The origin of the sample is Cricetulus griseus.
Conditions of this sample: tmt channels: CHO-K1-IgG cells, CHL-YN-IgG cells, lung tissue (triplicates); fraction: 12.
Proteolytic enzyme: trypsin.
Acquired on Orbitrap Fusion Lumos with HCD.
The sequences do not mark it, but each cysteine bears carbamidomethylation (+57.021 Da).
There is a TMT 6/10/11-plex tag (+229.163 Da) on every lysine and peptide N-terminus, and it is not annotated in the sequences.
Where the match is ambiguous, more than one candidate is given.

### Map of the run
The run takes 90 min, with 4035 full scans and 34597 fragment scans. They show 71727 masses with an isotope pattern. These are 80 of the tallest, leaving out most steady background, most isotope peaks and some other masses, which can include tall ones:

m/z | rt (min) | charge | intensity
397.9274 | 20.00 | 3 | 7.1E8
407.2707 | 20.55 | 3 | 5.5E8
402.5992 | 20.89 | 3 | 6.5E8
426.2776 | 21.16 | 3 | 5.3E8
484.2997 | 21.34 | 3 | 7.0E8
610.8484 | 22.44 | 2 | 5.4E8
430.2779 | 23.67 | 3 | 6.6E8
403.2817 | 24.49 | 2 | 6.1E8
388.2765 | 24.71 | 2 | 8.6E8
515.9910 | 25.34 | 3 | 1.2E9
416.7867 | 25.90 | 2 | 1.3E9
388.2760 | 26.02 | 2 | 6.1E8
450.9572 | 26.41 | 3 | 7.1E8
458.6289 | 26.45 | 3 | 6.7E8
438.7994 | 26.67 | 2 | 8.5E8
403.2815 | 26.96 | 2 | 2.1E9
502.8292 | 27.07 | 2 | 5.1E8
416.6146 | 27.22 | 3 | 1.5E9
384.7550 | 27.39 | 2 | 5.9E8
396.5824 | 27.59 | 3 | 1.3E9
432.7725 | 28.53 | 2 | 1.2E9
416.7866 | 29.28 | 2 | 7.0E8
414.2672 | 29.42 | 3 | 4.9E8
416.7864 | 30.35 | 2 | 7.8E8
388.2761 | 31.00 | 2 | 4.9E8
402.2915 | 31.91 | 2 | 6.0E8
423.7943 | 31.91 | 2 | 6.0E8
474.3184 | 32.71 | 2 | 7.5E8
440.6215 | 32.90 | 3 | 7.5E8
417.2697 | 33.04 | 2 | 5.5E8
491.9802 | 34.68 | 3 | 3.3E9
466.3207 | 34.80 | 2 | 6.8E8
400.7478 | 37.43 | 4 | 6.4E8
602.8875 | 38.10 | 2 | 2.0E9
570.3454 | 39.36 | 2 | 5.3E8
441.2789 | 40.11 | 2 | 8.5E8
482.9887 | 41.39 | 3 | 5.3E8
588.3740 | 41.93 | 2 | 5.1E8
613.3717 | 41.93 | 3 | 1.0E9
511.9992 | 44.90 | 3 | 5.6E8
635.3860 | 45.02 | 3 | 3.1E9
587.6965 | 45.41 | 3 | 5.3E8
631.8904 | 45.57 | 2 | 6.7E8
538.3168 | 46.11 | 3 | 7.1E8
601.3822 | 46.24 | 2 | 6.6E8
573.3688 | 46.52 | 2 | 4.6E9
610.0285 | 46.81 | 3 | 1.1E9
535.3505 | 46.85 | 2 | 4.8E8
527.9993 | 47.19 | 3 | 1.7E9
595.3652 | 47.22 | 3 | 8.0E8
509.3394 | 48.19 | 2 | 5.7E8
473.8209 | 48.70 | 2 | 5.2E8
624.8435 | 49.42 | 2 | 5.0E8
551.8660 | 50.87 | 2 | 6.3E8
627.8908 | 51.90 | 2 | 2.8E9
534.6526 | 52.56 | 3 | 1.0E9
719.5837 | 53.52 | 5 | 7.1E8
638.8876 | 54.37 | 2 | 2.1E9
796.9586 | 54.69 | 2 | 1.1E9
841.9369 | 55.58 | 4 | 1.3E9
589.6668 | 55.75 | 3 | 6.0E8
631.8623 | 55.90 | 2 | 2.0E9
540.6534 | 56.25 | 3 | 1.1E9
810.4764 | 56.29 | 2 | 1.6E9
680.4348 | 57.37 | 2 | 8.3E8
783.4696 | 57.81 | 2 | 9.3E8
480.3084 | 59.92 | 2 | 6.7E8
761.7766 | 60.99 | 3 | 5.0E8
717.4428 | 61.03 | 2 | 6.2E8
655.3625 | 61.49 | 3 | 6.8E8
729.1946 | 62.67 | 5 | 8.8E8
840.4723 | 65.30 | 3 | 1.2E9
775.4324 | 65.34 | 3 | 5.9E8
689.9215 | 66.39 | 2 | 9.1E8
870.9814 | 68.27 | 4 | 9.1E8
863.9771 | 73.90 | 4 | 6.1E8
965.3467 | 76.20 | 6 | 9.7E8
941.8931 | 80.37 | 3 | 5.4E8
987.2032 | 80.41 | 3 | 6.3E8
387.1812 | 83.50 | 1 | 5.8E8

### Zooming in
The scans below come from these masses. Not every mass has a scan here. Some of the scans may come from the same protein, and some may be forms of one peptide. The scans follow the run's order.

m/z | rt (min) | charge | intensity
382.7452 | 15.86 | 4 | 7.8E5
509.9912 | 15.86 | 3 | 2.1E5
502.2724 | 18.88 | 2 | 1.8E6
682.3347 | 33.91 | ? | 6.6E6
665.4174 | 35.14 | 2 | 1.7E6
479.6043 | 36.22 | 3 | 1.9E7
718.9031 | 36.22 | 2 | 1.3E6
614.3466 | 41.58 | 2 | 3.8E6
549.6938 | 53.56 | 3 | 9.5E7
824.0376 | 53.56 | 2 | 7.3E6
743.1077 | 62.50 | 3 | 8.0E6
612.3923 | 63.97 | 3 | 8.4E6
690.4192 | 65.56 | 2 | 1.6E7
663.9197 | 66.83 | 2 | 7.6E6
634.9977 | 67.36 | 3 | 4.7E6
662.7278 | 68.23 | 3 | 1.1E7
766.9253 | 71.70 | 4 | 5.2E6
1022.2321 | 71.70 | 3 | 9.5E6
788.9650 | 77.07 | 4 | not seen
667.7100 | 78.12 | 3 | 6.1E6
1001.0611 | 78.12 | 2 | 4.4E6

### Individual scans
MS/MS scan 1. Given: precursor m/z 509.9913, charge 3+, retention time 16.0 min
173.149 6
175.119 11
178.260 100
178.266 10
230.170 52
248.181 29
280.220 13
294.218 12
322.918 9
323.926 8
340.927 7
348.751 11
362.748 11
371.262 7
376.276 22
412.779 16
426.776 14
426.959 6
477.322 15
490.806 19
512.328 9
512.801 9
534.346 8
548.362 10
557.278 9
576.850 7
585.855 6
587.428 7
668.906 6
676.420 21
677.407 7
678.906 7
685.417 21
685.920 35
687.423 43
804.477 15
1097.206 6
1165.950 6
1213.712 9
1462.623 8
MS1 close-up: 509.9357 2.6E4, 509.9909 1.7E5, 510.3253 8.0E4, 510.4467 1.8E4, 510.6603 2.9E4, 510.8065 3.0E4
Ions assigned: 376.276 y1, 477.322 y2, 548.362 y3, 676.420 y4, 804.477 y5, 587.428 b1, 294.218 b1^2+, 362.748 b2^2+, 426.776 b3^2+, 490.806 b4^2+, 576.850 b6^2+, 230.170 intact tag
Assignment: KHQQATK
Chance of being right: 0.99
Alternatives: none found

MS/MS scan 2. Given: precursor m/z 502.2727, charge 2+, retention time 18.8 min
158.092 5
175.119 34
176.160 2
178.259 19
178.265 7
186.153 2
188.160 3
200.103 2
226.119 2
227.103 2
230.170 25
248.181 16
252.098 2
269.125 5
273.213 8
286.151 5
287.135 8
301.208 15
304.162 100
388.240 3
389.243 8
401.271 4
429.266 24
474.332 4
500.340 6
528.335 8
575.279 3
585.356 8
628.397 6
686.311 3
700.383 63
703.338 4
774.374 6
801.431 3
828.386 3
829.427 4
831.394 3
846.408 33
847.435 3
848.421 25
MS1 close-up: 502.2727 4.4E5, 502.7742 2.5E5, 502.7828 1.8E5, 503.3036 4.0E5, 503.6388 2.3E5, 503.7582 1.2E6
Ions assigned: 175.119 y1, 304.162 y2, 575.279 y5, 703.338 y6, 301.208 b1, 429.266 b2, 528.335 b3, 585.356 b4, 700.383 b5, 829.427 b6, 158.092 y1-NH3, 286.151 y2-H2O, 287.135 y2-NH3, 686.311 y6-NH3, 273.213 a1, 401.271 a2, 500.340 a3, 801.431 a6, 230.170 intact tag
Assignment: AQVGDER
Chance of being right: 0.99
Alternatives: none found

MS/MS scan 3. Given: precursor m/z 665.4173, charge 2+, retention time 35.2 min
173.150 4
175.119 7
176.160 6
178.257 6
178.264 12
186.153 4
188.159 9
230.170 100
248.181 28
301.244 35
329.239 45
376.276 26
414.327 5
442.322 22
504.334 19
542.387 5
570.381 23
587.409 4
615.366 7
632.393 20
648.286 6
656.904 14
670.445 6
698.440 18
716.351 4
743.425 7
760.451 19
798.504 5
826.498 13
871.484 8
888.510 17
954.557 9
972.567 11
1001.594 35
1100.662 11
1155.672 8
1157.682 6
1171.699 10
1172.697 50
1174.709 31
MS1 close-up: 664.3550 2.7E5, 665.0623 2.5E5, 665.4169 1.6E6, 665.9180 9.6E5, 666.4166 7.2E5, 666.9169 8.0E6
Ions assigned: 376.276 y1, 504.334 y2, 632.393 y3, 760.451 y4, 888.510 y5, 1001.594 y6, 329.239 b1, 442.322 b2, 570.381 b3, 698.440 b4, 826.498 b5, 954.557 b6, 615.366 y3-NH3, 743.425 y4-NH3, 871.484 y5-NH3, 301.244 a1, 414.327 a2, 542.387 a3, 670.445 a4, 798.504 a5, 656.904 prec-NH3^2+, 230.170 intact tag
Assignment: VLQQQQK
Chance of being right: 0.99
Alternatives: none found

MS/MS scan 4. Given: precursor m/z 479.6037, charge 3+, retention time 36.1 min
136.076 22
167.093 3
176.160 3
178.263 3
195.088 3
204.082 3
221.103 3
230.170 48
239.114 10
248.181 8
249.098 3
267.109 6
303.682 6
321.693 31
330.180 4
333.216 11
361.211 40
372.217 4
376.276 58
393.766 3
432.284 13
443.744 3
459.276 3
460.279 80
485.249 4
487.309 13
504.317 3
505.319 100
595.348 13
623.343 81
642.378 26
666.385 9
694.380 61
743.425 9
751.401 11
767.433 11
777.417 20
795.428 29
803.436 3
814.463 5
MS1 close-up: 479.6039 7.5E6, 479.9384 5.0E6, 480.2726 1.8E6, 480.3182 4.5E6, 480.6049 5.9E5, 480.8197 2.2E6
Ions assigned: 376.276 y1, 505.319 y2, 642.378 y3, 321.693 y3^2+, 743.425 y4, 372.217 y4^2+, 814.463 y5, 361.211 b1, 460.279 b2, 623.343 b3, 694.380 b4, 795.428 b5, 487.309 y2-H2O, 777.417 b5-H2O, 333.216 a1, 432.284 a2, 595.348 a3, 666.385 a4, 767.433 a5, 221.103 internal-TH-H2O, 239.114 internal-TH, 249.098 internal-HE-H2O, 267.109 internal-HE, 136.076 imm. Y, 230.170 intact tag
Assignment: MVYATHEK
Chance of being right: 0.99
Alternatives: none found

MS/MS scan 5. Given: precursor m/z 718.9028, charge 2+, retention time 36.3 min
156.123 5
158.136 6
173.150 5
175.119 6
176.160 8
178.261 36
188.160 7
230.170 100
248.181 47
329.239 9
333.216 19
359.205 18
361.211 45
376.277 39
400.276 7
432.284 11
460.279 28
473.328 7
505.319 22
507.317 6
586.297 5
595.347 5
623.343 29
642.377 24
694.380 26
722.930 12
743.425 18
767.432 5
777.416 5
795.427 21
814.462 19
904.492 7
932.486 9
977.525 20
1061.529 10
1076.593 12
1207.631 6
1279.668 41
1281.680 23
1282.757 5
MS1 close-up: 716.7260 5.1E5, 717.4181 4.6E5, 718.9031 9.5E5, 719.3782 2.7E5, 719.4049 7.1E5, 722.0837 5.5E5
The same neutral mass as scan 4, in a different charge state and at about the same time. Shared peaks include that scan's b3, b4, b5, y1, y2, y3, y4 and y5.
Ions assigned: 376.277 y1, 505.319 y2, 642.377 y3, 743.425 y4, 814.462 y5, 977.525 y6, 1076.593 y7, 361.211 b1, 460.279 b2, 623.343 b3, 694.380 b4, 795.427 b5, 932.486 b6, 1061.529 b7, 777.416 b5-H2O, 333.216 a1, 432.284 a2, 595.347 a3, 767.432 a5, 904.492 a6, 230.170 intact tag
Assignment: MVYATHEK
Chance of being right: 0.99
Alternatives: none found

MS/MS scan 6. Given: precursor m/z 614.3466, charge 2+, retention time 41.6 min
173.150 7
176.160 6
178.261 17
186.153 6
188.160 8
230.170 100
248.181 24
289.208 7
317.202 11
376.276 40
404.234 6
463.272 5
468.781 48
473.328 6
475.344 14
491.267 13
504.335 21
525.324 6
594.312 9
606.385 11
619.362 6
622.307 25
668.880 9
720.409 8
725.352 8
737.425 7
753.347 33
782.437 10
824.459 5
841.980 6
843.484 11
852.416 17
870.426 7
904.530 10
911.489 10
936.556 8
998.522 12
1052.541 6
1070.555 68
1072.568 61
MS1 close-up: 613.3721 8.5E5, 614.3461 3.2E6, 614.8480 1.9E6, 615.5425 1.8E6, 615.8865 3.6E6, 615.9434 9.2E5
Ions assigned: 376.276 y1, 475.344 y2, 606.385 y3, 737.425 y4, 824.459 y5, 911.489 y6, 317.202 b1, 404.234 b2, 491.267 b3, 622.307 b4, 753.347 b5, 852.416 b6, 289.208 a1, 463.272 a3, 594.312 a4, 725.352 a5, 230.170 intact tag
Assignment: SSSMMVK
Chance of being right: 0.99
Alternatives: none found

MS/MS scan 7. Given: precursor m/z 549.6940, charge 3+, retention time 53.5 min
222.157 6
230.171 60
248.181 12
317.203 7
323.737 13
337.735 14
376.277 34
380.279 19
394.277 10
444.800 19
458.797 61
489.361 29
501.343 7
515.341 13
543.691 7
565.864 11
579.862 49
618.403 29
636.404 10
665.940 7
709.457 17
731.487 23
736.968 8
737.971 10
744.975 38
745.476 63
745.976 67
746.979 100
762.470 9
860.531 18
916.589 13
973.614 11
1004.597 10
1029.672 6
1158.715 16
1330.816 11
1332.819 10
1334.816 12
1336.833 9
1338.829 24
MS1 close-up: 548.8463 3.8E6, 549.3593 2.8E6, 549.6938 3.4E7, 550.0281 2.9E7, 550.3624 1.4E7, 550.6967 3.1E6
Ions assigned: 376.277 y1, 489.361 y2, 618.403 y3, 731.487 y4, 860.531 y5, 973.614 y6, 665.940 y7^2+, 317.203 b1, 337.735 b2^2+, 394.277 b3^2+, 916.589 b4, 458.797 b4^2+, 1029.672 b5, 515.341 b5^2+, 1158.715 b6, 579.862 b6^2+, 636.404 b7^2+, 543.691 prec-H2O^3+, 230.171 intact tag
Assignment: SKIEIEIK
Chance of being right: 0.99
Alternatives: none found

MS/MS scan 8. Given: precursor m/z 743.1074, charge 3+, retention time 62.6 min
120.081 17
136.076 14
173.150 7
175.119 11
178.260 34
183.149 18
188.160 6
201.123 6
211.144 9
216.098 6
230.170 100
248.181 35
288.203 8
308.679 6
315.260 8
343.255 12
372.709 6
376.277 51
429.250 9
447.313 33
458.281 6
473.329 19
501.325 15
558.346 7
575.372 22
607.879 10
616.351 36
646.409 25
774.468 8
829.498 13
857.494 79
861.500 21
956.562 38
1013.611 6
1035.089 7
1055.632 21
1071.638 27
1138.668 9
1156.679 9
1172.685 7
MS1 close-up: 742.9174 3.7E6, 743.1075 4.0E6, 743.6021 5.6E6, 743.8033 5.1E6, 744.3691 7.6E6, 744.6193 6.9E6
Ions assigned: 376.277 y1, 447.313 y2, 575.372 y3, 646.409 y4, 774.468 y5, 861.500 y6, 1071.638 y8, 1172.685 y9, 501.325 b3, 616.351 b4, 857.494 b6, 956.562 b7, 1055.632 b8, 1156.679 b9, 558.346 y3-NH3, 1138.668 b9-H2O, 473.329 a3, 829.498 a6, 183.149 internal-PI-CO, 201.123 internal-VT, 211.144 internal-PI, 216.098 internal-SQ, 230.170 intact tag
Assignment: TGIDQLVVTPISQAQAK
Chance of being right: 0.99
Alternatives: none found

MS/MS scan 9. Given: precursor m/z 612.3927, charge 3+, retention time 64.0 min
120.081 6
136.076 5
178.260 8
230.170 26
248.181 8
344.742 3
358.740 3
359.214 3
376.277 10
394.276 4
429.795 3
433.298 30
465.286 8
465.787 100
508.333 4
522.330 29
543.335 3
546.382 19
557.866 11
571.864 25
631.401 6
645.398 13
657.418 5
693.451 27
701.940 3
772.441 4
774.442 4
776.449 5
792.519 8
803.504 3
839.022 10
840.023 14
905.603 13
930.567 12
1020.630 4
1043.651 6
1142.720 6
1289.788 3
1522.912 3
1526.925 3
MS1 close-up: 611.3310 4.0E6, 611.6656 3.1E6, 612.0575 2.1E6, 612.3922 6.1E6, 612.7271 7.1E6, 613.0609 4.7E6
Ions assigned: 376.277 y1, 433.298 y2, 546.382 y3, 693.451 y4, 792.519 y5, 905.603 y6, 1020.630 y7, 359.214 b1, 358.740 b2^2+, 930.567 b4, 465.787 b4^2+, 1043.651 b5, 522.330 b5^2+, 1142.720 b6, 571.864 b6^2+, 1289.788 b7, 645.398 b7^2+, 701.940 b8^2+, 120.081 imm. F, 230.170 intact tag
Assignment: EKVDLVFLGK
Chance of being right: 0.99
Alternatives: none found

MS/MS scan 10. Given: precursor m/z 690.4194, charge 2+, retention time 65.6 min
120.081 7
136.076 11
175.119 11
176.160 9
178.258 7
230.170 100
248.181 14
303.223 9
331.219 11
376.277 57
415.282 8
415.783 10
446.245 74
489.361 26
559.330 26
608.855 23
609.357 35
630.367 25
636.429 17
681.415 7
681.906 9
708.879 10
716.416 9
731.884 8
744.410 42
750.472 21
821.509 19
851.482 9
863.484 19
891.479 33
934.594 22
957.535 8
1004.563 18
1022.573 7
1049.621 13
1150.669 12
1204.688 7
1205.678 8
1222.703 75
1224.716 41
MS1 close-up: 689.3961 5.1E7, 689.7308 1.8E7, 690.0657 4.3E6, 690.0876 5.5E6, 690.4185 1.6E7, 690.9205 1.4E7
Ions assigned: 376.277 y1, 489.361 y2, 636.429 y3, 750.472 y4, 821.509 y5, 934.594 y6, 1049.621 y7, 331.219 b1, 446.245 b2, 559.330 b3, 630.367 b4, 744.410 b5, 891.479 b6, 1004.563 b7, 303.223 a1, 716.416 a5, 863.484 a6, 681.415 prec-H2O^2+, 681.906 prec-NH3^2+, 120.081 imm. F, 230.170 intact tag
Assignment: TDLANFLK
Chance of being right: 0.99
Alternatives: none found

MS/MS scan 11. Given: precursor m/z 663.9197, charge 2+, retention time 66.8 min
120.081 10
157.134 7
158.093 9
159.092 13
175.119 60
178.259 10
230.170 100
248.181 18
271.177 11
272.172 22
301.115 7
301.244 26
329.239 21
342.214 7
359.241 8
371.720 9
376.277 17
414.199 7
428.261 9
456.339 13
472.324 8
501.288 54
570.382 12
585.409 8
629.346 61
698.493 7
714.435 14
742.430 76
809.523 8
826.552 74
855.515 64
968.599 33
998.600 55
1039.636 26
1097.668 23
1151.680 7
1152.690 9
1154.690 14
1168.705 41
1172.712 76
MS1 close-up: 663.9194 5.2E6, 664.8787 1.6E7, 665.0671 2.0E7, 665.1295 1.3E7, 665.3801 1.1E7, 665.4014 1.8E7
Ions assigned: 175.119 y1, 359.241 y3, 472.324 y4, 585.409 y5, 698.493 y6, 826.552 y7, 998.600 y9, 329.239 b1, 501.288 b3, 629.346 b4, 742.430 b5, 855.515 b6, 968.599 b7, 1039.636 b8, 158.093 y1-NH3, 271.177 y2-NH3, 342.214 y3-NH3, 809.523 y7-NH3, 301.244 a1, 714.435 a5, 301.115 internal-GDQ, 414.199 internal-GDQI, 230.170 intact tag
Assignment: VGDQILLAIR
Chance of being right: 0.99
Alternatives: none found

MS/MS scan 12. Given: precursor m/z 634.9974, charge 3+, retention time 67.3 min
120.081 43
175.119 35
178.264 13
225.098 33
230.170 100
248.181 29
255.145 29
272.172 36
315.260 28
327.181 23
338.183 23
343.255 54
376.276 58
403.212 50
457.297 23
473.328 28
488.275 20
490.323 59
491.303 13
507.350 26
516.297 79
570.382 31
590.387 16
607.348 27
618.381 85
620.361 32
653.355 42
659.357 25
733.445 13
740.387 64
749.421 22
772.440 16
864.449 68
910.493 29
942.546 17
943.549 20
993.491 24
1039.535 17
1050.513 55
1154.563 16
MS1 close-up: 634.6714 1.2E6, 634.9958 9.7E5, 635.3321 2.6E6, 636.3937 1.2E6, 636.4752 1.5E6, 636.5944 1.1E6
Ions assigned: 175.119 y1, 272.172 y2, 403.212 y3, 516.297 y4, 653.355 y5, 327.181 y5^2+, 740.387 y6, 910.493 y8, 1039.535 y9, 1154.563 y10, 343.255 b1, 490.323 b2, 618.381 b3, 749.421 b4, 864.449 b5, 993.491 b6, 1050.513 b7, 255.145 y2-NH3, 315.260 a1, 590.387 a3, 225.098 internal-SH, 338.183 internal-LSH, 120.081 imm. F, 230.170 intact tag
Assignment: IFQMDEGLSHIMPR
Chance of being right: 0.99
Alternatives: none found

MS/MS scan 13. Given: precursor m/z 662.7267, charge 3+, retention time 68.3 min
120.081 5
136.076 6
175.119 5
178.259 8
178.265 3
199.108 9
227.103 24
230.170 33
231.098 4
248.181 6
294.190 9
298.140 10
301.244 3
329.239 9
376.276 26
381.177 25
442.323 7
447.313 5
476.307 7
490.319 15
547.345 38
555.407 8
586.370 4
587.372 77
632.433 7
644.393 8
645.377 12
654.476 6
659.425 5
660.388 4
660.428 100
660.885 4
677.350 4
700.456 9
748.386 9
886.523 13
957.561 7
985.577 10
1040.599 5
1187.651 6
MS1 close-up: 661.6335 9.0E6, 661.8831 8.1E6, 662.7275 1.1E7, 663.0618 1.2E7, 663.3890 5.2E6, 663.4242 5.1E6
Ions assigned: 376.276 y1, 490.319 y2, 587.372 y3, 294.190 y3^2+, 700.456 y4, 329.239 b1, 476.307 b2, 547.345 b3, 660.428 b4, 886.523 b6, 957.561 b7, 1187.651 b9, 1040.599 b8-H2O, 301.244 a1, 632.433 a4, 199.108 internal-PE-CO, 227.103 internal-PE, 231.098 internal-TE, 298.140 internal-PEA, 120.081 imm. F, 230.170 intact tag
Assignment: VFAIPEATEVIPNK
Chance of being right: 0.99
Alternatives: none found

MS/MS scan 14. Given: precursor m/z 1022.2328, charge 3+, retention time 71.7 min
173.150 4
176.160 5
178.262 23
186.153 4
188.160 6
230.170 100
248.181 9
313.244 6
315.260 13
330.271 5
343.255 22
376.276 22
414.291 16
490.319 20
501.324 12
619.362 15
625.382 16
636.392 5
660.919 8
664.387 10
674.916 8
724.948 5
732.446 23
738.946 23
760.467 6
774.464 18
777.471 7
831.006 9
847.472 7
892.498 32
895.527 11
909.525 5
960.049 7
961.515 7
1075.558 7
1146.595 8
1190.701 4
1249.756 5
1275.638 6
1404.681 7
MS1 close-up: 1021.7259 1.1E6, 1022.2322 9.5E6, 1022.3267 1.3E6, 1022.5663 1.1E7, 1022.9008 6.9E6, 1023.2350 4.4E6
Ions assigned: 376.276 y1, 490.319 y2, 619.362 y3, 732.446 y4, 847.472 y5, 961.515 y6, 1075.558 y7, 1146.595 y8, 1275.638 y9, 1404.681 y10, 343.255 b1, 414.291 b2, 501.324 b3, 664.387 b4, 777.471 b5, 892.498 b6, 1249.756 b7, 625.382 b7^2+, 674.916 b8^2+, 738.946 b9^2+, 774.464 b10^2+, 831.006 b11^2+, 895.527 b12^2+, 960.049 b13^2+, 315.260 a1, 636.392 a4, 230.170 intact tag
Assignment: LASYLDKVQALEEANNDLENK
Chance of being right: 0.99
Alternatives: none found

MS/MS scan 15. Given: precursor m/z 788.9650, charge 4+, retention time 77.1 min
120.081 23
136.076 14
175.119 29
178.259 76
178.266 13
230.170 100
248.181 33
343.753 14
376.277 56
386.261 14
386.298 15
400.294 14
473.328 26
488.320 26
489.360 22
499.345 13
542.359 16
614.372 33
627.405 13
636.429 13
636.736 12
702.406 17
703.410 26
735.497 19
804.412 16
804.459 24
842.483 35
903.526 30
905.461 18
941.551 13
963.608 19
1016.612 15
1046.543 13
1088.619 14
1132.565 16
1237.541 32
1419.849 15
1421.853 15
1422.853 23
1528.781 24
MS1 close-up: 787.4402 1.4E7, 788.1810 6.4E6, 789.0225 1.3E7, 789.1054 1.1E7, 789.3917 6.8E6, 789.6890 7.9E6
Ions assigned: 175.119 y1, 488.320 y4, 1132.565 y9, 1528.781 y12, 343.753 b2^2+, 400.294 b3^2+, 542.359 b8^3+, 636.736 b10^3+, 230.170 intact tag
Assignment: VKIPEELKPWLVEDWDLVTR
Chance of being right: 0.80
Alternatives: VKIPEELKPWLVDDWDLITR 0.10

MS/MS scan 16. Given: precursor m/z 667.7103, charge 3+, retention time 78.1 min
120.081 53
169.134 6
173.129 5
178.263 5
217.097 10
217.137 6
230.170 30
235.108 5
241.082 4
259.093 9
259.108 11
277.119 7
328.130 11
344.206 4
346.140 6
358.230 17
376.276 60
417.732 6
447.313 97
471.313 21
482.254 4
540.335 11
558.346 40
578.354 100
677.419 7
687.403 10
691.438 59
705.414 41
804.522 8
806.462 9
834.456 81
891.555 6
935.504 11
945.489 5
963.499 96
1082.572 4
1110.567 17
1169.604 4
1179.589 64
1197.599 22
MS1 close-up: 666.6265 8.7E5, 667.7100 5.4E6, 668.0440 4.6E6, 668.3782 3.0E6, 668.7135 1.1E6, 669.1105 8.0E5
Ions assigned: 376.276 y1, 447.313 y2, 578.354 y3, 691.438 y4, 804.522 y5, 891.555 y6, 358.230 b1, 471.313 b2, 558.346 b3, 705.414 b4, 834.456 b5, 963.499 b6, 1110.567 b7, 1197.599 b8, 540.335 b3-H2O, 687.403 b4-H2O, 945.489 b6-H2O, 1179.589 b8-H2O, 677.419 a4, 806.462 a5, 935.504 a6, 1082.572 a7, 1169.604 a8, 217.097 internal-SF-H2O, 235.108 internal-SF, 241.082 internal-EE-H2O, 259.093 internal-EE, 259.108 internal-FE-H2O, 277.119 internal-FE, 120.081 imm. F, 230.170 intact tag
Assignment: QLSFEEFSILMAK
Chance of being right: 0.99
Alternatives: none found

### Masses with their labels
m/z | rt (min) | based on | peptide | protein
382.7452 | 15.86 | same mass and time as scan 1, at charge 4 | KHQQATK | Usp4
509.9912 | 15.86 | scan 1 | KHQQATK | Usp4
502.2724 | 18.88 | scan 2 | AQVGDER | Bcam
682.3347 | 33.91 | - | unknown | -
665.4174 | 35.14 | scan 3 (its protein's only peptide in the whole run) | VLQQQQK | Fhod1 (rests on one peptide)
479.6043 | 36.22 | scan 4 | MVYATHEK | Protein S100-A9 (G3I8A9)
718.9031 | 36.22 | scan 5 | MVYATHEK | Protein S100-A9 (G3I8A9)
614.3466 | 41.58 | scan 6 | SSSMMVK | Bcam
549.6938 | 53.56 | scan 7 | SKIEIEIK | Cacybp
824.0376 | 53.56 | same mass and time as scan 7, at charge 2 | SKIEIEIK | Cacybp
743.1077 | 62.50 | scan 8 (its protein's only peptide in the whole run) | TGIDQLVVTPISQAQAK | ATP-dependent RNA helicase DHX8 (A0A9J7GID0) (rests on one peptide)
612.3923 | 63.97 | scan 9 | EKVDLVFLGK | Etfb
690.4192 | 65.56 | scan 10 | TDLANFLK | Protein S100-A9 (G3I8A9)
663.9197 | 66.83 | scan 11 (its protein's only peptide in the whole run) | VGDQILLAIR | Mrpl14 (rests on one peptide)
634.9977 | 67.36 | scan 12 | IFQMDEGLSHIMPR | Usp4
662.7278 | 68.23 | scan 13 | VFAIPEATEVIPNK | Bcam
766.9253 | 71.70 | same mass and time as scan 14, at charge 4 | LASYLDKVQALEEANNDLENK | KRT9 of Homo sapiens (or a close relative), a contaminant
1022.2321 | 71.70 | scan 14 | LASYLDKVQALEEANNDLENK | KRT9 of Homo sapiens (or a close relative), a contaminant
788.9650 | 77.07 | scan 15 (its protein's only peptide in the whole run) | VKIPEELKPWLVEDWDLVTR (uncertain) | Morf4l2, if the peptide is right (rests on one peptide)
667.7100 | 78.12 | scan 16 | QLSFEEFSILMAK | Protein S100-A9 (G3I8A9)
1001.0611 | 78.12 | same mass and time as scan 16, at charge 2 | QLSFEEFSILMAK | Protein S100-A9 (G3I8A9)

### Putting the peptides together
- Scans 1 and 12: 2 peptides of Ubiquitin carboxyl-terminal hydrolase (Usp4, A0A8C2LTD4). These scans cover residues 546-559 and 803-809 of its 963 residues.
- Scans 2, 6 and 13: 3 peptides of Basal cell adhesion molecule (Bcam, A0A9J7KD52). These scans cover residues 109-115, 137-150 and 499-505 of its 651 residues.
- Scans 4, 5, 10 and 16: 3 peptides of Protein S100-A9 (LOC100772014, G3I8A9). These scans cover residues 44-51 and 74-94 of its 113 residues.